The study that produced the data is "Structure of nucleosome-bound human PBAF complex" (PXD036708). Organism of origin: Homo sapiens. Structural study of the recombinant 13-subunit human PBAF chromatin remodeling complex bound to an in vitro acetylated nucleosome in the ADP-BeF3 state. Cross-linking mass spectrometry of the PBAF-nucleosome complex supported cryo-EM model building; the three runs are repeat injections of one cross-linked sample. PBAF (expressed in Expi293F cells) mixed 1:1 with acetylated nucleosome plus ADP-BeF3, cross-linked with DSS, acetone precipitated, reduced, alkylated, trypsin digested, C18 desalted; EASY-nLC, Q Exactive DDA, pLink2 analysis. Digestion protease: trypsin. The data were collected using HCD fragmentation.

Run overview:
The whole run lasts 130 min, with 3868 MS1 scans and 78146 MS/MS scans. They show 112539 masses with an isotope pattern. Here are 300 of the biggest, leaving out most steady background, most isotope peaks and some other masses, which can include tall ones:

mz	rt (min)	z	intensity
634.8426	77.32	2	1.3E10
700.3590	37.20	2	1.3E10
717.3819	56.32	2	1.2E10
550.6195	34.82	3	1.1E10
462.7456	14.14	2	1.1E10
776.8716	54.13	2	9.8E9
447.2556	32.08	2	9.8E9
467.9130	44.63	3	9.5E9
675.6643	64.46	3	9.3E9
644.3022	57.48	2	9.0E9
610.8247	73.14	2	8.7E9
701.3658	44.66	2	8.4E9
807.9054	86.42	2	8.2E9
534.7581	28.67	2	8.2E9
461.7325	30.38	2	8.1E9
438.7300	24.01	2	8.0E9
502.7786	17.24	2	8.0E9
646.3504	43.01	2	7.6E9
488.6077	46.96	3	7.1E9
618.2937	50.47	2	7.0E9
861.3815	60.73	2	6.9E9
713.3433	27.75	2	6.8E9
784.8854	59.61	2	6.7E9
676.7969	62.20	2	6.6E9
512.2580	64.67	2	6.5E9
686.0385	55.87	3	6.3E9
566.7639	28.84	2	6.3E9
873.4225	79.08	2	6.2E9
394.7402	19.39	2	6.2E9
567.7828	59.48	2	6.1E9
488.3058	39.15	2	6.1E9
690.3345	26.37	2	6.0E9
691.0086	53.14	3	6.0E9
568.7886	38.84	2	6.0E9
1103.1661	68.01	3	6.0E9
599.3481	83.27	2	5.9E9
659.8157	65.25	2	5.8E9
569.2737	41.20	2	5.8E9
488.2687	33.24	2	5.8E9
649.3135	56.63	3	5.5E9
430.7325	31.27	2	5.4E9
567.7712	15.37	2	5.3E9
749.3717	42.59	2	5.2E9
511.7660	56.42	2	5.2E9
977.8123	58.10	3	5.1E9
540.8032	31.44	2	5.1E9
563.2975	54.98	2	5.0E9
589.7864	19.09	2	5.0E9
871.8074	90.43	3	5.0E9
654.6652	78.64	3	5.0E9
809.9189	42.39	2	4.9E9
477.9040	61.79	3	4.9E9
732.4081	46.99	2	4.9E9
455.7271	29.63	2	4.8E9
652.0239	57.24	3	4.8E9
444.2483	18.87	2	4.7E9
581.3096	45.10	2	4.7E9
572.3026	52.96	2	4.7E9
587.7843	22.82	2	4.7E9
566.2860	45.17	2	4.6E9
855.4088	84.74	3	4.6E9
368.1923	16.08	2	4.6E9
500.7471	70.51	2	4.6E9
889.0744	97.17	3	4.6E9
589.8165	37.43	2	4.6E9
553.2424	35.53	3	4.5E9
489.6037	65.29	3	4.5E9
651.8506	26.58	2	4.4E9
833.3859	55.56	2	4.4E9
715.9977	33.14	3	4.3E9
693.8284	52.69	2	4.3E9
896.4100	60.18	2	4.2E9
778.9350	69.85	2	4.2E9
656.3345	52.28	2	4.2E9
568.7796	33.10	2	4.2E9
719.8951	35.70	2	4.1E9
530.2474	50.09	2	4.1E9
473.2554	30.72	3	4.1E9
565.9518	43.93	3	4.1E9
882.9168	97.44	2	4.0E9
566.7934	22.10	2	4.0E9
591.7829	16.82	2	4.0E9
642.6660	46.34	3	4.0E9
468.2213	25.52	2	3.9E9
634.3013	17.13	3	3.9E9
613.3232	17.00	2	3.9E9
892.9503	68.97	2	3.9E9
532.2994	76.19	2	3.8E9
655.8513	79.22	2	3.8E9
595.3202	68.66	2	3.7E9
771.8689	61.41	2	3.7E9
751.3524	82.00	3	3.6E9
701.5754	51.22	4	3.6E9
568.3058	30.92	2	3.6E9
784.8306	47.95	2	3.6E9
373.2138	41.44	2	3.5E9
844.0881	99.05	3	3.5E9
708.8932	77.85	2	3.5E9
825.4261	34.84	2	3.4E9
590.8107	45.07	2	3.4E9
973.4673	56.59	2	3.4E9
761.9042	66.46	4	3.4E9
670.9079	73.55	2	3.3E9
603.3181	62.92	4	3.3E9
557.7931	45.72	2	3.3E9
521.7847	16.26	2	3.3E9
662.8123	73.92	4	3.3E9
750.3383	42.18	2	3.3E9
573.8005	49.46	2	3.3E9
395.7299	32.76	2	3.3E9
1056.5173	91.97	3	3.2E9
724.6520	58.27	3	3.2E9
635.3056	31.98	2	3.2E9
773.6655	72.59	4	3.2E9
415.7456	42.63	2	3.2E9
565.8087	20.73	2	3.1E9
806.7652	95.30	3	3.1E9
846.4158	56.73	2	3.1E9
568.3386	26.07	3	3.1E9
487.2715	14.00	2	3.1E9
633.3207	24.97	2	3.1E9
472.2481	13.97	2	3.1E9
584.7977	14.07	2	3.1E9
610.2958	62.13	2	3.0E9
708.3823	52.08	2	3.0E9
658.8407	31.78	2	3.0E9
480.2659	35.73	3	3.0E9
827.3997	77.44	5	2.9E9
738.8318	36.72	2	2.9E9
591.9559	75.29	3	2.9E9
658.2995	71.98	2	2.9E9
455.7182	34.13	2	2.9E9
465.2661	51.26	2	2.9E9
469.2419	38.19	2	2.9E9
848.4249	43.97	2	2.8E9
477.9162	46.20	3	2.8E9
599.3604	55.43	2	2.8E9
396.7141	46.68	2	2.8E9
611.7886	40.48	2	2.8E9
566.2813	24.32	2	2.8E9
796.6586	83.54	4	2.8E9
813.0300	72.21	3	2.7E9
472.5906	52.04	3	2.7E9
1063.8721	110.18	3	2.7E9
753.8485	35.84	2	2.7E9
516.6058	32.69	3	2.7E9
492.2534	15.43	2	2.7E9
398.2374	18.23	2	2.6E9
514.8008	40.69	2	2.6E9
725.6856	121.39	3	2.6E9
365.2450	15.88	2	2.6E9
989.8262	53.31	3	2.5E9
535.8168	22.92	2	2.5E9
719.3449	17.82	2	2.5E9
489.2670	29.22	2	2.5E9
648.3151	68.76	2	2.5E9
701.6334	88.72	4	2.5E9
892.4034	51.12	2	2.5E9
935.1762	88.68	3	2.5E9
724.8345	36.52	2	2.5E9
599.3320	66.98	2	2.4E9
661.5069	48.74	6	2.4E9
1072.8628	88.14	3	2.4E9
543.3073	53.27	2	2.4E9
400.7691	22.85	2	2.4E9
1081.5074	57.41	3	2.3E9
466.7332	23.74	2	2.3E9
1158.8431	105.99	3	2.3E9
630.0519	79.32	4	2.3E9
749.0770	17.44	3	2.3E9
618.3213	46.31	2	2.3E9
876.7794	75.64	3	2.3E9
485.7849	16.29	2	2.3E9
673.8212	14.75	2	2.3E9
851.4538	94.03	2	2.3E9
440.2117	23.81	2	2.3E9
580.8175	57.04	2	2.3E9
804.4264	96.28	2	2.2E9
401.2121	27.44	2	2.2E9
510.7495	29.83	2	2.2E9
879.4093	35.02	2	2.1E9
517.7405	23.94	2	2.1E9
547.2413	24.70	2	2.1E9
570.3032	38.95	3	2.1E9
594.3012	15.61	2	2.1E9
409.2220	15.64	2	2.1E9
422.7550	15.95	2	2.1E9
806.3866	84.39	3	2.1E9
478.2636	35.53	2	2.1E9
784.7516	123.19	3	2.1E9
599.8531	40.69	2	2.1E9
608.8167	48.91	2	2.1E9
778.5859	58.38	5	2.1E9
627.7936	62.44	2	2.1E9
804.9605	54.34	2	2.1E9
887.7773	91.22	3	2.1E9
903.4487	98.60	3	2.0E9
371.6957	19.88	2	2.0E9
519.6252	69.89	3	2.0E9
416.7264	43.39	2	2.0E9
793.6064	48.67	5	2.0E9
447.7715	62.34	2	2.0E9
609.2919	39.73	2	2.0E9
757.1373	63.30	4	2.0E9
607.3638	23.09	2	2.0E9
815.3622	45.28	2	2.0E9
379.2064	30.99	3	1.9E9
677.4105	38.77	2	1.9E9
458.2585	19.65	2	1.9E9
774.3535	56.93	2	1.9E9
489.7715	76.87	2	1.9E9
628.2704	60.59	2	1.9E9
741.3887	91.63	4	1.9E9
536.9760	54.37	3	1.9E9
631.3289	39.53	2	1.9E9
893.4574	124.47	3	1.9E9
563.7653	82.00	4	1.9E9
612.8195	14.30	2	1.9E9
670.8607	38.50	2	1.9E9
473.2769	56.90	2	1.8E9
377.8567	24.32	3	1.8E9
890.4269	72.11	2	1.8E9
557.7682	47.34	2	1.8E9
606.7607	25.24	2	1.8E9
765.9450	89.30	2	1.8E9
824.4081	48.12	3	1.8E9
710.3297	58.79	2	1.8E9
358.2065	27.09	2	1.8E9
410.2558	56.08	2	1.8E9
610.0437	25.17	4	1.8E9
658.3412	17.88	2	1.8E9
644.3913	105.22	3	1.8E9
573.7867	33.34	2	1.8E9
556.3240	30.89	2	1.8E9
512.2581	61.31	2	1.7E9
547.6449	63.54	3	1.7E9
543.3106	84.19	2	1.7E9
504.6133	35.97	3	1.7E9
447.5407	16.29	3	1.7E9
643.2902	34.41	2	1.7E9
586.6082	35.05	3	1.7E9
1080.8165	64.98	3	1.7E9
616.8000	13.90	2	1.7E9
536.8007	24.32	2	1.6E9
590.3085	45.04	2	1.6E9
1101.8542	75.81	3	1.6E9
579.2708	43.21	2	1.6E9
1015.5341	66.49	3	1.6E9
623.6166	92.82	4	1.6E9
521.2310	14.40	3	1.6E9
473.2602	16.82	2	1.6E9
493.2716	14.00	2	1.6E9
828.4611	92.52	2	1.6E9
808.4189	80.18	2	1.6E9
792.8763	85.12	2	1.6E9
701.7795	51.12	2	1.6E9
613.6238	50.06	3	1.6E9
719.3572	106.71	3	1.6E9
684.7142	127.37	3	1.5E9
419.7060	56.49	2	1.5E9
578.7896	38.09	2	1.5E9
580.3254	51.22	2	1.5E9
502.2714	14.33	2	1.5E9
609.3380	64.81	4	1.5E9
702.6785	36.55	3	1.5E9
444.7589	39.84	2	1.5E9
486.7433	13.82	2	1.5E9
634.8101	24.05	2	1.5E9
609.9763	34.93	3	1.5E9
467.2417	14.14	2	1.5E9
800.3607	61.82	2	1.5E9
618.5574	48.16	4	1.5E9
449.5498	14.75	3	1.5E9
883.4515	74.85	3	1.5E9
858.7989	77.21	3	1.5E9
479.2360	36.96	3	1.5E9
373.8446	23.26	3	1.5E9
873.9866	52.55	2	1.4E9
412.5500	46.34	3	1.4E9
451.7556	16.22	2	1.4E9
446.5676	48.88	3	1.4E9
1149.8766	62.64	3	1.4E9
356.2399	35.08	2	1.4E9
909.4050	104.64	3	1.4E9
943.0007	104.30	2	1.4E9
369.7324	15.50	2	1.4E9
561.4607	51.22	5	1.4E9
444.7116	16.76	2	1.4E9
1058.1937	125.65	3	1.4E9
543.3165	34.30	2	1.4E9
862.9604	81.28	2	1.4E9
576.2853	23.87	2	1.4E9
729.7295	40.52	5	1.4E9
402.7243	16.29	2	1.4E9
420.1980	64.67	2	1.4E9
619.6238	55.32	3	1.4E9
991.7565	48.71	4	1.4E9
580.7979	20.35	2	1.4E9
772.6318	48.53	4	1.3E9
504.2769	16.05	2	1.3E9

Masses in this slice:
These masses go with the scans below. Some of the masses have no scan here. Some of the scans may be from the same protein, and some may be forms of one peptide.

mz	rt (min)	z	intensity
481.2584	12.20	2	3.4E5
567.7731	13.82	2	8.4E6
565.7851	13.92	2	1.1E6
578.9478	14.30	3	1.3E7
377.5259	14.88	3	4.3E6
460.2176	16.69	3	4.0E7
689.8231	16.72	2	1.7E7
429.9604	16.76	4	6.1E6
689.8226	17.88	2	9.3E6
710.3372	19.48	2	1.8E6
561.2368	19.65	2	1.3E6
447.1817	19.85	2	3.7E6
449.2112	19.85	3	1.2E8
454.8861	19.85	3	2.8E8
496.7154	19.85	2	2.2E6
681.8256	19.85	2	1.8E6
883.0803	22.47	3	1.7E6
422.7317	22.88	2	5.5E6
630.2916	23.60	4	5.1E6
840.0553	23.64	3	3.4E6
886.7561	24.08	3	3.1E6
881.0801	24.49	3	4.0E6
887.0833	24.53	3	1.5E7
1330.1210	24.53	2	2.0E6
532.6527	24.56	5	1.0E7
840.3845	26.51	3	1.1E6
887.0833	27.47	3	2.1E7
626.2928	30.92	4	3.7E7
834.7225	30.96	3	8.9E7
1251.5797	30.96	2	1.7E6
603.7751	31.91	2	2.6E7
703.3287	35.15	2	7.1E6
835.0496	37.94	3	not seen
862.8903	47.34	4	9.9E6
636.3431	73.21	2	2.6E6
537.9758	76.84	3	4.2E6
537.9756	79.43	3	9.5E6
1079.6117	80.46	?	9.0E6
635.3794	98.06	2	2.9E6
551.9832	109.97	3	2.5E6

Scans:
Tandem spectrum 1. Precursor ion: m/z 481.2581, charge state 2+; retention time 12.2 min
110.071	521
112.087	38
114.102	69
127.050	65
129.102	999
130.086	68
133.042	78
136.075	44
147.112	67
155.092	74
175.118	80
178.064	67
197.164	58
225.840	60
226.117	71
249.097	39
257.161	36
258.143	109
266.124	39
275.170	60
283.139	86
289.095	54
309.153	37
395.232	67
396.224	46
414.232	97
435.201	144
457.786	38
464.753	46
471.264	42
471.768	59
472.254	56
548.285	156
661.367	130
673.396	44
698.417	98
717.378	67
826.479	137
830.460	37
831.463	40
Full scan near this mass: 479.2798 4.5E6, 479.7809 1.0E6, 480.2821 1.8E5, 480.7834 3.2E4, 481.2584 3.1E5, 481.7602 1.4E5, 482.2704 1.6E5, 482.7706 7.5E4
Sequence: GDKIIC(cam)QK
P(correct): 0.99
From: AT-rich interactive domain-containing protein 2 (ARID2, Q68CP9)
Annotated peaks: y1-H2O+ (129.102); y4+ (548.285); y3+ (435.201); y5+ (661.367); y2-NH3+ (258.143); b4+ (414.232); b3-H2O+ (283.139); immonium C(cam) (133.042); y1-NH3+ (130.086); y1+ (147.112); y6++ (395.232); y2+ (275.170); precursor-H2O++ (472.254); b4-H2O+ (396.224); y2-H2O+ (257.161)

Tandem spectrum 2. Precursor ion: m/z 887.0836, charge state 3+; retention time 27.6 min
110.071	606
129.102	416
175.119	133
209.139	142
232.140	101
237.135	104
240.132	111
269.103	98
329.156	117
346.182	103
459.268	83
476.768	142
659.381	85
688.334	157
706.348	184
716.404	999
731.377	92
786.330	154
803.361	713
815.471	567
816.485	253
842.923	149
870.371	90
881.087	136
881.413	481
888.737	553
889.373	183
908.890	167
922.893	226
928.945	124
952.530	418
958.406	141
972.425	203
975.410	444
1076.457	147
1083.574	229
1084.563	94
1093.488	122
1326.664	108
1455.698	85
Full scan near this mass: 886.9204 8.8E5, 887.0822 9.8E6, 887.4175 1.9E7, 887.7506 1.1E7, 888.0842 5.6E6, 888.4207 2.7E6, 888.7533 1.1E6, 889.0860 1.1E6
Sequence: RGATNTSN(deam)GDTKENEMHVGSLLNGR
P(correct): 0.98
From: AT-rich interactive domain-containing protein 2 (ARID2, Q68CP9)
Annotated peaks: y7+ (716.404); b8+ (803.361); immonium H (110.071); y8+ (815.471); precursor-NH3+++ (881.413); b10+ (975.410); y9+ (952.530); y10+ (1083.574); b17++ (922.893); b18++ (972.425); b7+ (688.334); b8-NH3+ (786.330); y15++ (842.923); b11+ (1076.457); int(HV-CO) (209.139); y9++ (476.768); precursor-H2O+++ (881.087); y1+ (175.119); y17++ (928.945); y3-NH3+ (329.156); y12+ (1326.664); int(HV) (237.135); y3+ (346.182); y2+ (232.140); y13+ (1455.698); y6+ (659.381); y4+ (459.268)

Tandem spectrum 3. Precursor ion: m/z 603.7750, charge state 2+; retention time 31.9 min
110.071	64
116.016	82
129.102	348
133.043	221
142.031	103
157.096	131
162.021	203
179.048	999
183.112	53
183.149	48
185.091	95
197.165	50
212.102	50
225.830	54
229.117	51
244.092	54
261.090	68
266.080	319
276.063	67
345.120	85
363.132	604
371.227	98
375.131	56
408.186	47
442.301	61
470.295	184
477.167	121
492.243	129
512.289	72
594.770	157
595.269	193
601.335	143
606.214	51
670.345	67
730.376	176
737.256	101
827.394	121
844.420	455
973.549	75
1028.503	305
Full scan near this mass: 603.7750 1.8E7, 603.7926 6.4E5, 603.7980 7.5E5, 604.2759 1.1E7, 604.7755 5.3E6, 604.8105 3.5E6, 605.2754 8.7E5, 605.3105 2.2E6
Sequence: KIEVMENPSC(cam)
P(correct): 0.99
From: AT-rich interactive domain-containing protein 2 (ARID2, Q68CP9)
Annotated peaks: y1+ (179.048); y3+ (363.132); b7+ (844.420); y2+ (266.080); b9+ (1028.503); immonium C(cam) (133.043); precursor-H2O++ iso1 (595.269); b4+ (470.295); b6+ (730.376); precursor-H2O++ (594.770); b5+ (601.335); int(PS-CO) (157.096); b7-NH3+ (827.394); y6+ (737.256); b3+ (371.227); int(PS) (185.091); y3-H2O+ (345.120); int(ME) (261.090); a4+ (442.301); int(MEN) (375.131); int(EN) (244.092); y5+ (606.214); int(EV) (229.117); int(NP) (212.102)

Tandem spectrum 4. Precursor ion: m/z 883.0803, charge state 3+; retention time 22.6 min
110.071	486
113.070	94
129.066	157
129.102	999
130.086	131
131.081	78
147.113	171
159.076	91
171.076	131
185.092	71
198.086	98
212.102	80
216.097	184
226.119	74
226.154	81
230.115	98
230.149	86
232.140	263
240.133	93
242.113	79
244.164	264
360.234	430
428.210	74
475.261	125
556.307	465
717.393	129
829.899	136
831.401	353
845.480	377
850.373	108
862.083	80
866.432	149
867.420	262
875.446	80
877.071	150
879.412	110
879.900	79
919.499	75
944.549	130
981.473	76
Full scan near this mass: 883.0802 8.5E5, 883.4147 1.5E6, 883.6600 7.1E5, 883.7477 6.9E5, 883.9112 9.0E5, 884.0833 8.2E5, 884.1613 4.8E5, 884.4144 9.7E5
Sequence: GATNTSNGDTKENEM(ox)HVGSLLN(deam)GRK
P(correct): 0.90
From: AT-rich interactive domain-containing protein 2 (ARID2, Q68CP9)
Annotated peaks: y1-H2O+ (129.102); immonium H (110.071); y3+ (360.234); y8+ (845.480); y1+ (147.113); b2+ (129.066); precursor-H2O+++ (877.071); y1-NH3+ (130.086); y9+ (944.549); y4+ (475.261); b3+ (230.115); b3-H2O+ (212.102)

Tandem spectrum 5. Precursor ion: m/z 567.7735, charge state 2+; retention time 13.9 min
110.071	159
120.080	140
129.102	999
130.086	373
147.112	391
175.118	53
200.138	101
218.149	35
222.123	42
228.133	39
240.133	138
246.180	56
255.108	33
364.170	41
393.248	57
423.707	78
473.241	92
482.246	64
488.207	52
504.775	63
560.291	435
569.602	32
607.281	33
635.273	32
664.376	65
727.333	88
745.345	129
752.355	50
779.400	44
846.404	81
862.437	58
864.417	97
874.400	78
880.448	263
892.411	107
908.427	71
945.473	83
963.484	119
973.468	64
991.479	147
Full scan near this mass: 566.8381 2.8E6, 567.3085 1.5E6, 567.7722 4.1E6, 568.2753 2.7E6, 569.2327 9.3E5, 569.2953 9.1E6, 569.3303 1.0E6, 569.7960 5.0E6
Sequence: IC(cam)QKEEEAK
P(correct): 0.25
From: AT-rich interactive domain-containing protein 2 (ARID2, Q68CP9), if the peptide is right
Annotated peaks: y1-H2O+ (129.102); y1+ (147.112); y1-NH3+ (130.086); y2-H2O+ (200.138); y2+ (218.149)

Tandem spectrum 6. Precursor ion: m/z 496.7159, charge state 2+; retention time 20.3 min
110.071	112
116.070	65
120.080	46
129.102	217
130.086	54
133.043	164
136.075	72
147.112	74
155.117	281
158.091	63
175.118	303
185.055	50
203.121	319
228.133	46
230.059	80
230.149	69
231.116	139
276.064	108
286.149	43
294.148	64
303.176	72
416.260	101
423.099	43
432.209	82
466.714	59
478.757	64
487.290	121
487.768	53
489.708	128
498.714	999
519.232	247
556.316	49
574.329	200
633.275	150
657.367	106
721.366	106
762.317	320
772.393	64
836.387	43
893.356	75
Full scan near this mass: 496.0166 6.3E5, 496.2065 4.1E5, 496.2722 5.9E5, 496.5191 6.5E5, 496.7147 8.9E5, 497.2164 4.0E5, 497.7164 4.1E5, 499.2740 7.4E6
Sequence: VMENPSC(cam)R
P(correct): 0.99
From: AT-rich interactive domain-containing protein 2 (ARID2, Q68CP9)
Annotated peaks: y6+ (762.317); a2+ (203.121); y1+ (175.118); y4+ (519.232); immonium C(cam) (133.043); y5+ (633.275); b2+ (231.116); y7+ (893.356); y1-NH3+ (158.091)

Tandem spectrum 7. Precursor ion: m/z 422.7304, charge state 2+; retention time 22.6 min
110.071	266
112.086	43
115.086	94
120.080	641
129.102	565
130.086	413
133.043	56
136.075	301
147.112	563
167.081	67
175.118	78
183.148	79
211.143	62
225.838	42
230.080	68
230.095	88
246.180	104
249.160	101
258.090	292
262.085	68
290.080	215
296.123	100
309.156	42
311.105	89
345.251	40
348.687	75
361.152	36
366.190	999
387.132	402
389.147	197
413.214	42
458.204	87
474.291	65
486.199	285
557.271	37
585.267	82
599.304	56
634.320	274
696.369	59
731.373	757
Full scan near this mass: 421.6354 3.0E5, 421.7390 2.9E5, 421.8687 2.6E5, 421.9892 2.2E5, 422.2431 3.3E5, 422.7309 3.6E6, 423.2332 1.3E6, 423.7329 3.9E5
Sequence: IPC(cam)EVVK
P(correct): 0.99
From: AT-rich interactive domain-containing protein 2 (ARID2, Q68CP9)
Annotated peaks: y6++ (366.190); y6+ (731.373); y1-H2O+ (129.102); y1+ (147.112); y1-NH3+ (130.086); int(PC(cam)E) (387.132); int(PC(cam)) (258.090); int(PC(cam)EV) (486.199); y5+ (634.320); int(C(cam)E) (290.080); int(C(cam)EV) (389.147); y2+ (246.180); int(PC(cam)-CO) (230.095); int(PC(cam)EVV) (585.267); a2+ (183.148); int(C(cam)E-CO) (262.085); y4+ (474.291); b2+ (211.143); immonium C(cam) (133.043); y3+ (345.251)

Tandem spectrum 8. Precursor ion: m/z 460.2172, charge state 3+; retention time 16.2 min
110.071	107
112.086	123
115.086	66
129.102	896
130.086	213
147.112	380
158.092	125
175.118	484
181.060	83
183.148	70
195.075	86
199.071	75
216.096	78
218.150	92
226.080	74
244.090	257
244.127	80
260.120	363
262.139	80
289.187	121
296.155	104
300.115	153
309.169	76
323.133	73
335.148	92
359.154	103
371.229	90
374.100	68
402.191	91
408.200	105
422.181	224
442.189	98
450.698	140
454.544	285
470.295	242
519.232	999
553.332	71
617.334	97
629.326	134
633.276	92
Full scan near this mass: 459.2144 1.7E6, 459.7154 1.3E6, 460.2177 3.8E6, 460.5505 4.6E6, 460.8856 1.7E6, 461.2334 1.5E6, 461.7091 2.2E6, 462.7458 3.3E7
Against scan 6, this peptide measures about 386.21 Da heavier. Shared peaks include that scan's y1+, y4+ and y5+. Shifted by that mass: that scan's b2+ to 617.334 (b5+ here).
Sequence: KIEVM(ox)ENPSC(cam)R
P(correct): 0.99
From: AT-rich interactive domain-containing protein 2 (ARID2, Q68CP9)
Annotated peaks: y4+ (519.232); y1+ (175.118); y4++ (260.120); precursor-NH3+++ (454.544); int(EN) (244.090); b4+ (470.295); y3+ (422.181); y1-NH3+ (158.092); immonium R-NH3 (112.086); b5+ (617.334); y2+ (335.148); y5+ (633.276); b3+ (371.229); int(EN-CO) (216.096); b5++ (309.169); int(EN-H2O) (226.080); b5-CH4SO+ (553.332)

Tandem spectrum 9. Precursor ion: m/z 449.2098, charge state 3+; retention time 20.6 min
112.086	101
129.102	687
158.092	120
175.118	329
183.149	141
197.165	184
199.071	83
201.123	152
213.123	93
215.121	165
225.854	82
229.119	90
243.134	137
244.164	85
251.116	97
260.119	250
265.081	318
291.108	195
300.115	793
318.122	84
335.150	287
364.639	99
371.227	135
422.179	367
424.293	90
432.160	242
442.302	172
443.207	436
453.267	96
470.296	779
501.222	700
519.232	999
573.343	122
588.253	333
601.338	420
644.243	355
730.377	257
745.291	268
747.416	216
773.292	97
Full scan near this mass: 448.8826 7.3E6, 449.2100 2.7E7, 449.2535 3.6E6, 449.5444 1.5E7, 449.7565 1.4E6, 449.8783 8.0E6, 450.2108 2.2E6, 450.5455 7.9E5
Compared with scan 8, the neutral mass is about 33.02 Da lighter. Recurring here: scan 8's b3+, b4+, y1+, y2+, y3+, y4+ and y4++.
Sequence: KIEVMEN(-nh3)PSC(cam)R
P(correct): 0.90
From: AT-rich interactive domain-containing protein 2 (ARID2, Q68CP9)
Annotated peaks: y4+ (519.232); y5-NH3++ (300.115); b4+ (470.296); y4-H2O+ (501.222); precursor-H2O+++ (443.207); b5+ (601.338); y3+ (422.179); y1+ (175.118); y2+ (335.150); y6+ (745.291); b6+ (730.377); y4++ (260.119); a4+ (442.302); int(EV-CO) (201.123); int(IE) (243.134); b3+ (371.227); a5+ (573.343); y1-NH3+ (158.092); immonium R-NH3 (112.086); y6-NH3++ (364.639); y4-H2O++ (251.116); b4-NH3+ (453.267); int(EV) (229.119); y2-NH3+ (318.122)

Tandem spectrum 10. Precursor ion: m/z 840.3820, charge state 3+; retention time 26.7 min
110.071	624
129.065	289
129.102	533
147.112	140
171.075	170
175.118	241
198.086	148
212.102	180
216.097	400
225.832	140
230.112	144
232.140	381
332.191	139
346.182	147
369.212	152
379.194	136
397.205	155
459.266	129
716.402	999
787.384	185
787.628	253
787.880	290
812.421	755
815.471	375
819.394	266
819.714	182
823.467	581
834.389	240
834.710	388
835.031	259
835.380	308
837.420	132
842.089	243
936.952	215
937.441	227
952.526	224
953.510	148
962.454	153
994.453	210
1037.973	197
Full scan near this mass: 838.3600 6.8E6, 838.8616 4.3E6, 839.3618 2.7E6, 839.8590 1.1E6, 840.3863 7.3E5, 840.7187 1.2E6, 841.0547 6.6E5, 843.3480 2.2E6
Compared with scan 4, the neutral mass is about 128.09 Da lighter. The peaks in common include that scan's b2+ and b3+. Shifted by that mass: that scan's y3+ to 232.140 (y2+ here).
Sequence: GATNTSN(deam)GDTKENEM(ox)HVGSLLNGR
P(correct): 0.80
Runners-up: GATNTSNGDTKEN(deam)EM(ox)HVGSLLNGR [0.15]
From: AT-rich interactive domain-containing protein 2 (ARID2, Q68CP9)
Annotated peaks, taking the likeliest candidate: y7+ (716.402); immonium H (110.071); int(TN) (216.097); precursor-NH3+++ (834.710); y2+ (232.140); y8+ (815.471); b2+ (129.065); y1+ (175.118); y9+ (952.526); y17++ (936.952); y18++ (994.453); y19++ (1037.973); b3-H2O+ (212.102); y18-CH4SO++ (962.454); int(TN-H2O) (198.086); y3+ (346.182); b3+ (230.112); y4+ (459.266)

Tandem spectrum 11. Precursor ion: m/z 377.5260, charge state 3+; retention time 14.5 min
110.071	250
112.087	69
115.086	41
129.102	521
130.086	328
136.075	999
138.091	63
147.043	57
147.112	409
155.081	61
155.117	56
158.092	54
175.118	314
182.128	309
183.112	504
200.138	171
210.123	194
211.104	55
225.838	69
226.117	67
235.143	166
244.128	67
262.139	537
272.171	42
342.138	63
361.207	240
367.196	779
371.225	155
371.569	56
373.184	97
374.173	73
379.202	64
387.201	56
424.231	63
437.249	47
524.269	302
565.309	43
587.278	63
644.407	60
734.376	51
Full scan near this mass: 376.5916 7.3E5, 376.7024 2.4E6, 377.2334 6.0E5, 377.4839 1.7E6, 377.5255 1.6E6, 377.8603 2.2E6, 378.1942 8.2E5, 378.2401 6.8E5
Sequence: unassigned

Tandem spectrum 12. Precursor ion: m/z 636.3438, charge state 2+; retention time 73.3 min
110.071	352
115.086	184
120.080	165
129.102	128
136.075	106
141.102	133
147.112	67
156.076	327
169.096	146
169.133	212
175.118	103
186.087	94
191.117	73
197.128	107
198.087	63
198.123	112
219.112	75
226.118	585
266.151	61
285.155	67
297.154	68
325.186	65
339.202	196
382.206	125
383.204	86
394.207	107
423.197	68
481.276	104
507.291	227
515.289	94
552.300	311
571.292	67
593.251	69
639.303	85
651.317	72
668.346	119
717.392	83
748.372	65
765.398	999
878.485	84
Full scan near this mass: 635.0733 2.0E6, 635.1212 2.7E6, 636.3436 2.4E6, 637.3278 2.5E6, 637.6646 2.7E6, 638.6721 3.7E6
Sequence: PAPQIPPPNNAR
P(correct): 0.99
From: AT-rich interactive domain-containing protein 2 (ARID2, Q68CP9)
Annotated peaks: y7+ (765.398); int(PQ) (226.118); y10++ (552.300); b5+ (507.291); int(PQI) (339.202); b2+ (169.096); a2+ (141.102); y6+ (668.346); int(PQ-CO) (198.123); b4+ (394.207); y1+ (175.118); int(NA) (186.087); y7++ (383.204); y8+ (878.485); y6-NH3+ (651.317); int(APQ) (297.154); int(PPNN) (423.197); y5+ (571.292); y7-NH3+ (748.372); b3+ (266.151)

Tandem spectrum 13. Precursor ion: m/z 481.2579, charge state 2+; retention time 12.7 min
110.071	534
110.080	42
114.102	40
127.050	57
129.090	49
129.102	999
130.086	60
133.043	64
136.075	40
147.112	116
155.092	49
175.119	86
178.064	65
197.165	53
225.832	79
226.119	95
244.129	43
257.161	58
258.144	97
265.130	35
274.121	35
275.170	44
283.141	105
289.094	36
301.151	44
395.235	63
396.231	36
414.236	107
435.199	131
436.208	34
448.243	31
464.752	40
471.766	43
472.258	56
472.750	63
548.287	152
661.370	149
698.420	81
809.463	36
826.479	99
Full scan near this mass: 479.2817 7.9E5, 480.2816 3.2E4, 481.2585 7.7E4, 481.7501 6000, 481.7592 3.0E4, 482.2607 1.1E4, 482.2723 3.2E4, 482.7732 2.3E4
The same precursor as scan 1. Recurring here: scan 1's b4+, y1+, y2+, y3+, y4+, y5+ and y6++.
Sequence: GDKIIC(cam)QK
P(correct): 0.99
From: AT-rich interactive domain-containing protein 2 (ARID2, Q68CP9)
Annotated peaks: y1-H2O+ (129.102); y4+ (548.287); y5+ (661.370); y3+ (435.199); y1+ (147.112); b4+ (414.236); b3-H2O+ (283.141); y2-NH3+ (258.144); immonium C(cam) (133.043); y6++ (395.235); precursor-NH3++ (472.750); y1-NH3+ (130.086); y2-H2O+ (257.161); precursor-H2O++ (472.258); y2+ (275.170); b3+ (301.151); b4-H2O+ (396.231)

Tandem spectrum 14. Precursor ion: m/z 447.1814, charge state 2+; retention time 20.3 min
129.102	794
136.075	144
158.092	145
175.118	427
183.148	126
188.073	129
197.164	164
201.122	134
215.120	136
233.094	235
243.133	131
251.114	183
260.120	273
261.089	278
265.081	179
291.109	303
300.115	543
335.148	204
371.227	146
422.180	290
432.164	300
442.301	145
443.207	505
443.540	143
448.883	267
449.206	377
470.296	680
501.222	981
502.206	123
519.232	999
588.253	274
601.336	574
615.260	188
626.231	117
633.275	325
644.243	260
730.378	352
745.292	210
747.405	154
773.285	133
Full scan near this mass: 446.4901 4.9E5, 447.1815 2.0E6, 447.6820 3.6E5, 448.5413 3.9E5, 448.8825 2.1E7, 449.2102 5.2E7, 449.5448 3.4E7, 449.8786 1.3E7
Relative to scan 6, the neutral mass is about 99.07 Da lighter. The two peak together, so the shorter may have broken off the longer in the ion source. The peaks in common include that scan's y1+, y4+ and y5+.
Sequence: MENPSC(cam)R
P(correct): 0.98
From: AT-rich interactive domain-containing protein 2 (ARID2, Q68CP9)
Annotated peaks: y4+ (519.232); y4-H2O+ (501.222); y1+ (175.118); y5+ (633.275); y3+ (422.180); b2+ (261.089); y4++ (260.120); a2+ (233.094); y6-NH3+ (745.292); y2+ (335.148); y5-H2O+ (615.260); y4-H2O++ (251.114); y1-NH3+ (158.092); y4-NH3+ (502.206)

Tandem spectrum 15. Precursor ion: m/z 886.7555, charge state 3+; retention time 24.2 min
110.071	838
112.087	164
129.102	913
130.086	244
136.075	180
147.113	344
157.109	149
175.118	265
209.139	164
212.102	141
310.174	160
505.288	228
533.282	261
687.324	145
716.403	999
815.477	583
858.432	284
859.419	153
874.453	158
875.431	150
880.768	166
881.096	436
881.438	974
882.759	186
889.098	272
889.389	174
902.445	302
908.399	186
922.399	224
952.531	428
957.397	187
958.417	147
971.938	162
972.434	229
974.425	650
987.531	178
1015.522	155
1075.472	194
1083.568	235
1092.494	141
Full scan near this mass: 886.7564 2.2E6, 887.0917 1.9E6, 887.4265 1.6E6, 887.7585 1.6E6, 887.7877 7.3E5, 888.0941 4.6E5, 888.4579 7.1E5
Against scan 2, the neutral mass is about 0.98 Da lighter. The peaks in common include scan 2's y1+, y7+, y8+, y9+ and y10+. Shifted by that mass, divided by the ion's charge: scan 2's b10+ to 974.425, b11+ to 1075.472, b17++ to 922.399, b18++ to 971.938.
Sequence: RGATNTSNGDTKENEMHVGSLLNGR
P(correct): 0.90
From: AT-rich interactive domain-containing protein 2 (ARID2, Q68CP9)
Annotated peaks: y7+ (716.403); immonium H (110.071); b10+ (974.425); y8+ (815.477); y9+ (952.531); y1+ (175.118); y10-H2O++ (533.282); y10+ (1083.568); b18++ iso1 (972.434); b17++ (922.399); b11+ (1075.472); b10-NH3+ (957.397); immonium R-NH3 (112.087); b18++ (971.938); y1-H2O+ (157.109)

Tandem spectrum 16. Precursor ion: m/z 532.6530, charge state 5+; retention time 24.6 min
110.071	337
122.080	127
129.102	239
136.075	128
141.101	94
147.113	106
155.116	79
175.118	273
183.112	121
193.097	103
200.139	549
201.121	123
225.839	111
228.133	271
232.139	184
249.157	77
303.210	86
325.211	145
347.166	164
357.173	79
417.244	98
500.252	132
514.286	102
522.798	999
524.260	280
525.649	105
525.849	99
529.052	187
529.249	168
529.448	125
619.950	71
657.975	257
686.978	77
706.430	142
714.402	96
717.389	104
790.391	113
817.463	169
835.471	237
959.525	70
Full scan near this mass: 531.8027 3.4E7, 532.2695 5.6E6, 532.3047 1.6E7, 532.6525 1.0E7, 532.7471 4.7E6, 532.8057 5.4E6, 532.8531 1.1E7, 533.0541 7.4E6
Sequence: RGATNTSNGDTKENEMHVGSLLN(deam)GR
P(correct): 0.85
From: AT-rich interactive domain-containing protein 2 (ARID2, Q68CP9)
Annotated peaks: immonium H (110.071); y1+ (175.118); y18+++ (657.975); precursor-H2O^5 (529.052); y2+ (232.139); precursor-NH3^5 (529.249); y3+ (347.166); b5+ (500.252); precursor-NH3^5 iso1 (529.448); y7+ (717.389); y19+++ (686.978)

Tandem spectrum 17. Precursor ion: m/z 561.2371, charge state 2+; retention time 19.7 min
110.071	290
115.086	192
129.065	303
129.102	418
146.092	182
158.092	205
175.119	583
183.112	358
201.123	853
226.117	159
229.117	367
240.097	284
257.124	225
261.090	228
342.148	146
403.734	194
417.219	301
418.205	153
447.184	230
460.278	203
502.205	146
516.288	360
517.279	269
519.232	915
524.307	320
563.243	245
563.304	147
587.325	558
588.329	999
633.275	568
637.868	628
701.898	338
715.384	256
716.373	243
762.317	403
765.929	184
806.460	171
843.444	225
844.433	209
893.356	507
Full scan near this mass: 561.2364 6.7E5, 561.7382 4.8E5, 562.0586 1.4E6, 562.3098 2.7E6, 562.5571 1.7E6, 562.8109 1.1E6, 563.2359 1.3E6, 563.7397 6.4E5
Against scan 6, this peptide measures about 129.04 Da heavier. Shared peaks include that scan's y1+, y4+, y5+, y6+ and y7+.
Sequence: EVMENPSC(cam)R
P(correct): 0.99
From: AT-rich interactive domain-containing protein 2 (ARID2, Q68CP9)
Annotated peaks: y4+ (519.232); a2+ (201.123); y1+ (175.119); y5+ (633.275); y7+ (893.356); y6+ (762.317); b2+ (229.117); y7++ (447.184); y1-NH3+ (158.092); y4-NH3+ (502.205); b3-H2O+ (342.148)

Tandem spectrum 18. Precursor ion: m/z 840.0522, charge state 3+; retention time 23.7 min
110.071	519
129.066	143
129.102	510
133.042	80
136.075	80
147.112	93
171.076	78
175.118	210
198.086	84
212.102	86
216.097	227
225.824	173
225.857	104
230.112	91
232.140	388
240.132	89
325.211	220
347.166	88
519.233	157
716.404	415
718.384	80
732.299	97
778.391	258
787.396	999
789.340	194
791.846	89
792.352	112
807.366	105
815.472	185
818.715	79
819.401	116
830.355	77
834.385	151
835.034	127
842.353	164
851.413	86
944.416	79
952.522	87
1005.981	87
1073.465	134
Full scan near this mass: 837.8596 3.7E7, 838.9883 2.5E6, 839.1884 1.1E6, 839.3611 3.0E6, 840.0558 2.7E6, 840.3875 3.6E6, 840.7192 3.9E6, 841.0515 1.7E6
Against scan 4, this peptide measures about 129.08 Da lighter. Recurring here: that scan's b2+ and b3+. Shifted by that mass: scan 4's y8+ to 716.404 (y7+ here), y9+ to 815.472 (y8+ here).
Sequence: GATNTSNGDTKENEM(ox)HVGSLLNGR
P(correct): 0.90
From: AT-rich interactive domain-containing protein 2 (ARID2, Q68CP9)
Annotated peaks: immonium H (110.071); y7+ (716.404); y2+ (232.140); y1+ (175.118); y8+ (815.472); precursor-NH3+++ (834.385); b2+ (129.066); b3+ (230.112); y9+ (952.522); b3-H2O+ (212.102)

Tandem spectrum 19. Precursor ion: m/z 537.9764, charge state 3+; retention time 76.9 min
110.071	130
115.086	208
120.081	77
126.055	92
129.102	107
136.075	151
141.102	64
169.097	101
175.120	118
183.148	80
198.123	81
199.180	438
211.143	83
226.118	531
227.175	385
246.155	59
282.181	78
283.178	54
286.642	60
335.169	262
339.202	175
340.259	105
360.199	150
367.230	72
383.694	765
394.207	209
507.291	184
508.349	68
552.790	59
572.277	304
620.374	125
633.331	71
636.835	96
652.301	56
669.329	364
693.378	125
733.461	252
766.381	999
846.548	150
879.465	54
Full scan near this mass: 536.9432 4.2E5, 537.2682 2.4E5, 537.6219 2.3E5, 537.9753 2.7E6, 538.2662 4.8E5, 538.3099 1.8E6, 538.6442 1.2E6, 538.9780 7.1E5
Sequence: LILPAPQIPPPN(deam)NAR
P(correct): 0.95
From: AT-rich interactive domain-containing protein 2 (ARID2, Q68CP9)
Annotated peaks: y7+ (766.381); y7++ (383.694); int(PQ) (226.118); a2+ (199.180); b2+ (227.175); y6+ (669.329); y5+ (572.277); y6++ (335.169); b7+ (733.461); int(PAPQ) (394.207); int(PAPQI) (507.291); int(PQI) (339.202); b8+ (846.548); y3+ (360.199); y13++ (693.378); y1+ (175.120); b3+ (340.259); int(PA) (169.097); y12++ (636.835); int(LP) (211.143); int(PQ-CO) (198.123); int(LP-CO) (183.148); int(LPA) (282.181); b5+ (508.349); int(PA-CO) (141.102); y5++ (286.642); y2+ (246.155); y10++ (552.790); y6-NH3+ (652.301); y8+ (879.465)

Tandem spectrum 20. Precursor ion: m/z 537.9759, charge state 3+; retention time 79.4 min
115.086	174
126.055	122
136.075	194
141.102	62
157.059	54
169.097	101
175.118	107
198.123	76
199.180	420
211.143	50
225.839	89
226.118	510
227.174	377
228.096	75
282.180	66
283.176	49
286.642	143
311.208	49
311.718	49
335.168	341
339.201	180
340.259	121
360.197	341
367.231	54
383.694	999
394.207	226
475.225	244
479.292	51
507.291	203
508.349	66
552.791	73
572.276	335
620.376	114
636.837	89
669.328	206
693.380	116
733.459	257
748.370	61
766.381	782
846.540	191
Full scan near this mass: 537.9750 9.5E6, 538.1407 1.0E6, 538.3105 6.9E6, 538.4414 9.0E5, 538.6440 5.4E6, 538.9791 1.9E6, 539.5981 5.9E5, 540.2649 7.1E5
Same precursor as scan 19, but 2 min later. Shared peaks include that scan's y5++, y6+, y6++, y7+, y7++, y10++, y12++ and y13++.
Sequence: LILPAPQIPPPN(deam)NAR
P(correct): 0.98
From: AT-rich interactive domain-containing protein 2 (ARID2, Q68CP9)
Annotated peaks: y7++ (383.694); y7+ (766.381); int(PQ) (226.118); a2+ (199.180); b2+ (227.174); y6++ (335.168); y3+ (360.197); y5+ (572.276); b7+ (733.459); y4+ (475.225); int(PAPQ) (394.207); y6+ (669.328); int(PAPQI) (507.291); b8+ (846.540); int(PQI) (339.201); y5++ (286.642); b3+ (340.259); y13++ (693.380); y1+ (175.118); int(PA) (169.097); y12++ (636.837); int(PQ-CO) (198.123); y10++ (552.791); b5+ (508.349); int(LPA) (282.180); int(PA-CO) (141.102); int(LP) (211.143)

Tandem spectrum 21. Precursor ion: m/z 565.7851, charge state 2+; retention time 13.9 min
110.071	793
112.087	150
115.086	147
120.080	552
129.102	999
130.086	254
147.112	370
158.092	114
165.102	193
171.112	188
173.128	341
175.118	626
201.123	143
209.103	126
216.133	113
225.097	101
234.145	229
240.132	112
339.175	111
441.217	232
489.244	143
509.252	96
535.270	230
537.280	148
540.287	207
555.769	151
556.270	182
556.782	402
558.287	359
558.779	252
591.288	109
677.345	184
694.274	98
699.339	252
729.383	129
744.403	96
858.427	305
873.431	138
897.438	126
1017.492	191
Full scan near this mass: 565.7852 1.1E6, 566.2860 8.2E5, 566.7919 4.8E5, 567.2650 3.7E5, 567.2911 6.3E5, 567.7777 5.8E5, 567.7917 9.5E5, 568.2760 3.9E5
Sequence: (pyro)-EATGLHVHER
P(correct): 0.25
From: AT-rich interactive domain-containing protein 2 (ARID2, Q68CP9), if the peptide is right
Annotated peaks: immonium H (110.071); y1+ (175.118); precursor-H2O++ (556.782); y3+ (441.217); y4+ (540.287); y5+ (677.345); immonium R-NH3 (112.087); y1-NH3+ (158.092); y5++ (339.175); b6+ (591.288)

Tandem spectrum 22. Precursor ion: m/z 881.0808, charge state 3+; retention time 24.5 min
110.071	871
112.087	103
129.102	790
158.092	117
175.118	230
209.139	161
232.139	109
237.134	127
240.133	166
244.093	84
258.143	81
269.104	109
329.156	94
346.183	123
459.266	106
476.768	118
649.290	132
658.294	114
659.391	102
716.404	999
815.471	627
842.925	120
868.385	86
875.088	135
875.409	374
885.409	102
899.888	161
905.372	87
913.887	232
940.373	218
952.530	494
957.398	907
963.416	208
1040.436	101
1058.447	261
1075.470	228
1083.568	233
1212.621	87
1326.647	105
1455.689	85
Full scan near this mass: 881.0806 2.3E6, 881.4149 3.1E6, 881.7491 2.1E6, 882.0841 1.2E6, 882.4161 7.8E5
Sequence: RGATN(-nh3)TSNGDTKENEMHVGSLLNGR
P(correct): 0.35
Runners-up: RGATNTSN(-nh3)GDTKENEMHVGSLLNGR [0.35]
From: AT-rich interactive domain-containing protein 2 (ARID2, Q68CP9), if the peptide is right
Annotated peaks, taking the likeliest candidate: y7+ (716.404); b10+ (957.398); immonium H (110.071); y8+ (815.471); y9+ (952.530); precursor-NH3+++ (875.409); b11+ (1058.447); y10+ (1083.568); b17++ (913.887); y1+ (175.118); b10-NH3+ (940.373); b18++ (963.416); int(KE-H2O) (240.133); int(HV-CO) (209.139); b13-H2O++ (649.290); int(HV) (237.134); y3+ (346.183); y15++ (842.925); y9++ (476.768); y1-NH3+ (158.092); b13++ (658.294); int(MH) (269.104); y2+ (232.139); y4+ (459.266); y12+ (1326.647); immonium R-NH3 (112.087); b11-H2O+ (1040.436); y3-NH3+ (329.156); y11+ (1212.621); b17-NH3++ (905.372); y13+ (1455.689); int(EN) (244.093); int(KE) (258.143)

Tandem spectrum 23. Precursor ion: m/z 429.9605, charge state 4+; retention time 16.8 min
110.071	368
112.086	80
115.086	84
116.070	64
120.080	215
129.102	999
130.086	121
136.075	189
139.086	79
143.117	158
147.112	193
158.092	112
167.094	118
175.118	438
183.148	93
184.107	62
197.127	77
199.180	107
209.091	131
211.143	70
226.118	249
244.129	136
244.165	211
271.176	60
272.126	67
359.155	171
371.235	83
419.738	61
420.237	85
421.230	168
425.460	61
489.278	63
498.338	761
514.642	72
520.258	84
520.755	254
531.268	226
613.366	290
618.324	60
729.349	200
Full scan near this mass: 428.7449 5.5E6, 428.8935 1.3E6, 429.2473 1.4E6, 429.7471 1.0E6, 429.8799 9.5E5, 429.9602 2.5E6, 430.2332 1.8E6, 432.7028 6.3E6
Sequence: no confident match

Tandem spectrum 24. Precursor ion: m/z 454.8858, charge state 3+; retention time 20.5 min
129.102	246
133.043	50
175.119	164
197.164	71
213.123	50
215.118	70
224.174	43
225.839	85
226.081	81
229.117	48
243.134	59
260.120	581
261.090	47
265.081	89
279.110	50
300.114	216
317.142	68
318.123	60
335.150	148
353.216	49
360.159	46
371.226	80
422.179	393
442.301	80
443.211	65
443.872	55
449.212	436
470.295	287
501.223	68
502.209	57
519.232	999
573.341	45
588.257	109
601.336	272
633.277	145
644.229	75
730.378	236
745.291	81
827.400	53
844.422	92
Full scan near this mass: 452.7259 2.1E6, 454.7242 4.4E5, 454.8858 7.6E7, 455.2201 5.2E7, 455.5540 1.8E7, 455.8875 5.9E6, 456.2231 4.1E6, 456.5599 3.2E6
Compared with scan 8, the neutral mass is about 15.99 Da lighter. Recurring here: scan 8's b3+, b4+, y1+, y2+, y3+, y4+, y4++ and y5+. Moved by the same mass: scan 8's b5+ to 601.336.
Sequence: KIEVMENPSC(cam)R
P(correct): 0.99
From: AT-rich interactive domain-containing protein 2 (ARID2, Q68CP9)
Annotated peaks: y4+ (519.232); y4++ (260.120); precursor-NH3+++ (449.212); y3+ (422.179); b4+ (470.295); b5+ (601.336); b6+ (730.378); y1+ (175.119); y2+ (335.150); y5+ (633.277); b7+ (844.422); y6-NH3+ (745.291); a4+ (442.301); b3+ (371.226); y5++ (317.142); y4-H2O+ (501.223); y2-NH3+ (318.123); int(IE) (243.134); y4-NH3+ (502.209); b7-NH3+ (827.400); immonium C(cam) (133.043); b3-H2O+ (353.216); int(EV) (229.117); int(ME) (261.090); int(EVM) (360.159); a5+ (573.341); b2-H2O+ (224.174)

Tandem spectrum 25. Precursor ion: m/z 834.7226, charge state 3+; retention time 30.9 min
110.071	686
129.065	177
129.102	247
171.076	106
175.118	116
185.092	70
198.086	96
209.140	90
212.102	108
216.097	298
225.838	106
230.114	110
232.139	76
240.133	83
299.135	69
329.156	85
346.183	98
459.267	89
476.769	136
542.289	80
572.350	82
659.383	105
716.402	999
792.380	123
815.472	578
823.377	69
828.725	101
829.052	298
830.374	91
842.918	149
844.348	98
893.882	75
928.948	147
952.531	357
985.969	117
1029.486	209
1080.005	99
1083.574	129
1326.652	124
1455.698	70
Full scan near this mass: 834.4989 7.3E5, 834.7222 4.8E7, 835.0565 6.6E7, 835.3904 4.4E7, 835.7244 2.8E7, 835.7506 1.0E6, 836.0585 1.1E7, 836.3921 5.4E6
Relative to scan 18, this peptide measures about 15.99 Da lighter. Recurring here: scan 18's b2+, b3+, y1+, y2+, y7+, y8+ and y9+.
Sequence: GATNTSNGDTKENEMHVGSLLNGR
P(correct): 0.99
From: AT-rich interactive domain-containing protein 2 (ARID2, Q68CP9)
Annotated peaks: y7+ (716.402); immonium H (110.071); y8+ (815.472); y9+ (952.531); precursor-NH3+++ (829.052); int(TN) (216.097); y19++ (1029.486); b2+ (129.065); y15++ (842.918); y17++ (928.948); y9++ (476.769); y10+ (1083.574); y12+ (1326.652); y18++ (985.969); y1+ (175.118); b3+ (230.114); b3-H2O+ (212.102); y6+ (659.383); precursor-H2O+++ (828.725); y20++ (1080.005); b16++ (844.348); y3+ (346.183); int(TN-H2O) (198.086); y4+ (459.267); y3-NH3+ (329.156); y5+ (572.350); y10++ (542.289); y2+ (232.139); b17++ (893.882); y13+ (1455.698)

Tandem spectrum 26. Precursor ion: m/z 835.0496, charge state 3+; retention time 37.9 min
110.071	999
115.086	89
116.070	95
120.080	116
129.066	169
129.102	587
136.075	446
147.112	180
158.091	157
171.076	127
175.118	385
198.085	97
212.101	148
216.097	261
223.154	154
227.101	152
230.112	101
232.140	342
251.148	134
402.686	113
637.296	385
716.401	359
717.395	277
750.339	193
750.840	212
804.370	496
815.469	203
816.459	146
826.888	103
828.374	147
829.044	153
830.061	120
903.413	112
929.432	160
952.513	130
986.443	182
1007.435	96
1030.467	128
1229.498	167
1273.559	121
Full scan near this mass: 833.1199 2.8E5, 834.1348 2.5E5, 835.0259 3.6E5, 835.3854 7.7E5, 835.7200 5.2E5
Against scan 25, this peptide measures about 0.98 Da heavier. Recurring here: scan 25's b2+, b3+, y1+, y2+, y7+ and y8+. Moved by the same mass, divided by the ion's charge: scan 25's y17++ to 929.432.
Sequence: GATNTSNGDTKEN(deam)EMHVGSLLNGR
P(correct): 0.60
Runners-up: GATNTSN(deam)GDTKENEMHVGSLLNGR [0.15]
From: AT-rich interactive domain-containing protein 2 (ARID2, Q68CP9), if the peptide is right
Annotated peaks, taking the likeliest candidate: immonium H (110.071); y1+ (175.118); y7+ (716.401); y2+ (232.140); y8+ (815.469); b2+ (129.066); y17++ (929.432); y1-NH3+ (158.091); precursor-H2O+++ (829.044); b3-H2O+ (212.101); b3+ (230.112)

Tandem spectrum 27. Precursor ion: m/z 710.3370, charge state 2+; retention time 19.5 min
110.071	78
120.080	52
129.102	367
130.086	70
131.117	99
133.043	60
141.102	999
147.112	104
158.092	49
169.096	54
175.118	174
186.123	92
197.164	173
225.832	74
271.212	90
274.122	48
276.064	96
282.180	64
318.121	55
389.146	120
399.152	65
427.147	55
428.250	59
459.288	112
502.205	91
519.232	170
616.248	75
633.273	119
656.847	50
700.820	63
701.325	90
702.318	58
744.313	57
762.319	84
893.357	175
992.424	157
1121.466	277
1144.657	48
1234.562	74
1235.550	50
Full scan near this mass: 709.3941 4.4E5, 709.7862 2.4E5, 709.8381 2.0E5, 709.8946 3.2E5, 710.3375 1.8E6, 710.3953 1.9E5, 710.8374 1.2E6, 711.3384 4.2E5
Against scan 24, this peptide measures about 57.02 Da heavier. Recurring here: scan 24's y1+, y4+ and y5+. Shifted by that mass: scan 24's b3+ to 428.250.
Sequence: (cam)-KIEVMENPSC(cam)R
P(correct): 0.85
Runners-up: K(cam)IEVMENPSC(cam)R [0.05]
From: AT-rich interactive domain-containing protein 2 (ARID2, Q68CP9)
Annotated peaks, taking the likeliest candidate: y9+ (1121.466); y7+ (893.357); y1+ (175.118); y4+ (519.232); y8+ (992.424); y5+ (633.273); b1+ (186.123); y4-NH3+ (502.205); a2+ (271.212); precursor-H2O++ (701.325); y6+ (762.319); y5-NH3+ (616.248); b2-NH3+ (282.180); immonium C(cam) (133.043); b3+ (428.250); y6-H2O+ (744.313); y2-NH3+ (318.121); y1-NH3+ (158.092)

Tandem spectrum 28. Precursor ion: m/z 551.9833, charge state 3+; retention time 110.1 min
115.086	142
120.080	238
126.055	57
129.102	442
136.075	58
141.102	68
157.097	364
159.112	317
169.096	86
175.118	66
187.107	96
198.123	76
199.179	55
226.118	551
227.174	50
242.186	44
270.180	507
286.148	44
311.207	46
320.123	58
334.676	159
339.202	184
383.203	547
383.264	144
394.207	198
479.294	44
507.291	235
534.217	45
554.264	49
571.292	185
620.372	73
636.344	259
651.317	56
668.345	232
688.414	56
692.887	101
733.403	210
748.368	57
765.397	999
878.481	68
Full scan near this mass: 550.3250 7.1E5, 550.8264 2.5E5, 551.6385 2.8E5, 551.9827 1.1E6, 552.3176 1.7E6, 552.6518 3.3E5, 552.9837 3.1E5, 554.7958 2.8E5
Compared with scan 12, this peptide measures about 382.26 Da heavier. Recurring here: that scan's y1+, y5+, y6+, y7+, y7++ and y8+.
Sequence: (carb)-LILPAPQIPPPNNAR
P(correct): 0.90
From: AT-rich interactive domain-containing protein 2 (ARID2, Q68CP9)
Annotated peaks: y7+ (765.397); int(PQ) (226.118); y7++ (383.203); b2+ (270.180); a1+ (129.102); b1+ (157.097); y12++ (636.344); int(PAPQI) (507.291); y6+ (668.345); int(PAPQ) (394.207); y5+ (571.292); int(PQI) (339.202); y6++ (334.676); b3+ (383.264); y13++ (692.887); int(PA) (169.096); int(PQ-CO) (198.123); int(PA-CO) (141.102); y8+ (878.481); y1+ (175.118); y7-NH3+ (748.368); y6-NH3+ (651.317); int(IL-CO) (199.179); int(IL) (227.174); y5-NH3+ (554.264); a2+ (242.186); y5++ (286.148)

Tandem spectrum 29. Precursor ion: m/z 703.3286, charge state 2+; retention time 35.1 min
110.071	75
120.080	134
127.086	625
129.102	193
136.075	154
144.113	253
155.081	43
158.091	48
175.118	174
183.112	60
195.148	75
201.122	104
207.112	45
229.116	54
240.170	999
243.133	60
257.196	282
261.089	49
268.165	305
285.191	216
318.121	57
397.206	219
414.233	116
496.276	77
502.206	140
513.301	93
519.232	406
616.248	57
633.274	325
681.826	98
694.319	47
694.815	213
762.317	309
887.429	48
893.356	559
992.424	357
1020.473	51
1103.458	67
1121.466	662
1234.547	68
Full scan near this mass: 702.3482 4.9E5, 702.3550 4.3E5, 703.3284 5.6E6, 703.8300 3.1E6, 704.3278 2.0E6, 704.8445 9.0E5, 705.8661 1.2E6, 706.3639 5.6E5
Against scan 27, this peptide measures about 14.02 Da lighter. Recurring here: that scan's y1+, y4+, y5+, y6+, y7+, y8+ and y9+. Moved by the same mass: scan 27's b3+ to 414.233.
Sequence: (carb)-KIEVMENPSC(cam)R
P(correct): 0.85
From: AT-rich interactive domain-containing protein 2 (ARID2, Q68CP9)
Annotated peaks: y9+ (1121.466); y7+ (893.356); y4+ (519.232); y8+ (992.424); y5+ (633.274); y6+ (762.317); b2-NH3+ (268.165); a2+ (257.196); a1+ (144.113); b3-NH3+ (397.206); b2+ (285.191); precursor-NH3++ (694.815); y1+ (175.118); y4-NH3+ (502.206); b3+ (414.233); int(EV-CO) (201.122); b4+ (513.301); b4-NH3+ (496.276); y10+ (1234.547); y9-H2O+ (1103.458); int(IE) (243.133); y2-NH3+ (318.121); y5-NH3+ (616.248); int(EV) (229.116); int(ME) (261.089); b7+ (887.429); y1-NH3+ (158.091); precursor-H2O++ (694.319)

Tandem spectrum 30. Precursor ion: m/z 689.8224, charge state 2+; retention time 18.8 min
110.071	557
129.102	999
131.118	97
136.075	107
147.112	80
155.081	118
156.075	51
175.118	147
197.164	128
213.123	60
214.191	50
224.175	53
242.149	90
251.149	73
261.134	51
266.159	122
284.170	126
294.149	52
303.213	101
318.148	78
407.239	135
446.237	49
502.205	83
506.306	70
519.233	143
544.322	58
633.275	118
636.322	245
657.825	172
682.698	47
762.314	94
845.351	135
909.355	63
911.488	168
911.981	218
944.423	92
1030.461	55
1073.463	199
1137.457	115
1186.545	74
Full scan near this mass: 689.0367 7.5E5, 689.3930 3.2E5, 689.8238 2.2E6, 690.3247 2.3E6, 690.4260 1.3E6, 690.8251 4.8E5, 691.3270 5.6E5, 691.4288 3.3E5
The same neutral mass as scan 8, at another charge, but 3 min later. Shared peaks include scan 8's y1+, y4+ and y5+.
Sequence: KIEVM(ox)ENPSC(cam)R
P(correct): 0.99
From: AT-rich interactive domain-containing protein 2 (ARID2, Q68CP9)
Annotated peaks: y9-CH4SO+ (1073.463); precursor-CH4SO++ (657.825); y1+ (175.118); y4+ (519.233); y7-CH4SO+ (845.351); y5+ (633.275); y9+ (1137.457); y6+ (762.314); y8-CH4SO+ (944.423); y4-NH3+ (502.205); y10-CH4SO+ (1186.545); y7+ (909.355); b2-H2O+ (224.175); a2+ (214.191)

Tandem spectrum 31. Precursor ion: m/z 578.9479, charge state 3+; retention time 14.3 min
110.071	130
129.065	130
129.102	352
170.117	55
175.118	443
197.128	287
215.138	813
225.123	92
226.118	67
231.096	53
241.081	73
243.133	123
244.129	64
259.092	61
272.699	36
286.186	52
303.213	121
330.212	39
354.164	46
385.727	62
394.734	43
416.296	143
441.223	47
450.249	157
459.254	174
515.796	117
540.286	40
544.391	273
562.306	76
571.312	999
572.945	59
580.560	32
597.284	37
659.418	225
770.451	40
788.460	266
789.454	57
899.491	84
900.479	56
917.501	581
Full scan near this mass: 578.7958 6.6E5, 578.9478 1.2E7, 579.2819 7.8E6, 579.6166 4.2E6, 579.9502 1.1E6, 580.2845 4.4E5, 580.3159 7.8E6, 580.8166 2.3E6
Sequence: EEEAKEATGLHVHER
P(correct): 0.90
From: AT-rich interactive domain-containing protein 2 (ARID2, Q68CP9)
Annotated peaks: y1+ (175.118); immonium H (110.071); b2-H2O+ (241.081); b2+ (259.092); precursor-H2O+++ (572.945); a2+ (231.096); y3+ (441.223); y4+ (540.286)

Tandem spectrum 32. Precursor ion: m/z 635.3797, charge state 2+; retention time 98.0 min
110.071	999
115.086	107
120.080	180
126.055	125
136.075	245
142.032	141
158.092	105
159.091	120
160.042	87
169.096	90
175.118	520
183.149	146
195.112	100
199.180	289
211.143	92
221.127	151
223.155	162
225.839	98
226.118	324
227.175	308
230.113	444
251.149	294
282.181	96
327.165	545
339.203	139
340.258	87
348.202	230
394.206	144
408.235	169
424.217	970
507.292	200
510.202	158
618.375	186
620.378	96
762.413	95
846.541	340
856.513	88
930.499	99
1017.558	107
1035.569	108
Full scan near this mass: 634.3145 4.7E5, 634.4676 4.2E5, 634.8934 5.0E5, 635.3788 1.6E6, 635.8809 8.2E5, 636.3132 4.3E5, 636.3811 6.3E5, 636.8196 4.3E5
Relative to scan 20, this peptide measures about 342.16 Da lighter. Shared peaks include that scan's b2+, b3+ and b8+. Moved by the same mass: scan 20's y5+ to 230.113 (y2+ here), y6+ to 327.165 (y3+ here), y7+ to 424.217 (y4+ here).
Sequence: LILPAPQIPPPN
P(correct): 0.99
From: AT-rich interactive domain-containing protein 2 (ARID2, Q68CP9)
Annotated peaks: y4+ (424.217); y3+ (327.165); y2+ (230.113); b8+ (846.541); b2+ (227.175); a2+ (199.180); int(PAPQI) (507.292); int(PAPQ) (394.206); int(PQI) (339.203); y9+ (930.499); int(LPA) (282.181); y7+ (762.413); b3+ (340.258)

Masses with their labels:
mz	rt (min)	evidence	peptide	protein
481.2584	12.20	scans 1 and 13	GDKIIC(cam)QK	ARID2
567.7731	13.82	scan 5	IC(cam)QKEEEAK (only a guess)	ARID2, if the peptide is right
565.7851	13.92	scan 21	(pyro)-EATGLHVHER (only a guess)	ARID2, if the peptide is right
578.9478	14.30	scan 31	EEEAKEATGLHVHER	ARID2
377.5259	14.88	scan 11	unassigned	-
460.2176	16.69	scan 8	KIEVM(ox)ENPSC(cam)R	ARID2
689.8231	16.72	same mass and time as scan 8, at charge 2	KIEVM(ox)ENPSC(cam)R	ARID2
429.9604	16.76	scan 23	unassigned	-
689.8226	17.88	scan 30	KIEVM(ox)ENPSC(cam)R	ARID2
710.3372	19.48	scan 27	(cam)-KIEVMENPSC(cam)R (site uncertain)	ARID2
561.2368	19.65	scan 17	EVMENPSC(cam)R	ARID2
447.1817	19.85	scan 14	MENPSC(cam)R	ARID2
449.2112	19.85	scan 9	KIEVMEN(-nh3)PSC(cam)R	ARID2
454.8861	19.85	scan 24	KIEVMENPSC(cam)R	ARID2
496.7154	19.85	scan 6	VMENPSC(cam)R	ARID2
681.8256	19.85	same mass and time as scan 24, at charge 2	KIEVMENPSC(cam)R	ARID2
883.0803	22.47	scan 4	GATNTSNGDTKENEM(ox)HVGSLLN(deam)GRK	ARID2
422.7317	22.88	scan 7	IPC(cam)EVVK	ARID2
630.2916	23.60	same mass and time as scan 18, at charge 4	GATNTSNGDTKENEM(ox)HVGSLLNGR	ARID2
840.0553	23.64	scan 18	GATNTSNGDTKENEM(ox)HVGSLLNGR	ARID2
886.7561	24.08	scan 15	RGATNTSNGDTKENEMHVGSLLNGR	ARID2
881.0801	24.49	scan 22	RGATN(-nh3)TSNGDTKENEMHVGSLLNGR (only a guess)	ARID2, if the peptide is right
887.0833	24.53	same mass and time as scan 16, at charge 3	RGATNTSNGDTKENEMHVGSLLN(deam)GR	ARID2
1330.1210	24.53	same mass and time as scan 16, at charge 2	RGATNTSNGDTKENEMHVGSLLN(deam)GR	ARID2
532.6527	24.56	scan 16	RGATNTSNGDTKENEMHVGSLLN(deam)GR	ARID2
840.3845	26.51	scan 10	GATNTSN(deam)GDTKENEM(ox)HVGSLLNGR (site uncertain)	ARID2
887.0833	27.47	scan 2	RGATNTSN(deam)GDTKENEMHVGSLLNGR	ARID2
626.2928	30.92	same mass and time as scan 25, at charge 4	GATNTSNGDTKENEMHVGSLLNGR	ARID2
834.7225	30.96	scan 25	GATNTSNGDTKENEMHVGSLLNGR	ARID2
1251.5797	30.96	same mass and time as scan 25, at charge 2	GATNTSNGDTKENEMHVGSLLNGR	ARID2
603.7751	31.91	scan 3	KIEVMENPSC(cam)	ARID2
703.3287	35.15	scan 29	(carb)-KIEVMENPSC(cam)R	ARID2
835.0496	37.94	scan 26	GATNTSNGDTKEN(deam)EMHVGSLLNGR (uncertain)	ARID2, if the peptide is right
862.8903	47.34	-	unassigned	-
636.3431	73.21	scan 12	PAPQIPPPNNAR	ARID2
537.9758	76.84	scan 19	LILPAPQIPPPN(deam)NAR	ARID2
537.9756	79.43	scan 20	LILPAPQIPPPN(deam)NAR	ARID2
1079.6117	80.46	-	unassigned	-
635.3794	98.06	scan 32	LILPAPQIPPPN	ARID2
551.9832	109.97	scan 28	(carb)-LILPAPQIPPPNNAR	ARID2

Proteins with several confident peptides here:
- Scans 1, 2, 3, 4, 6, 7, 8, 9, 10, 12, 13, 14, 15, 16, 17, 18, 19, 20, 24, 25, 27, 28, 29, 30, 31 and 32: 14 peptides of AT-rich interactive domain-containing protein 2 (ARID2, Q68CP9). These scans cover residues 709-715, 1077-1091 and 1239-1298 of its 1835 residues. Scans 5, 21, 22 and 26 may belong here too.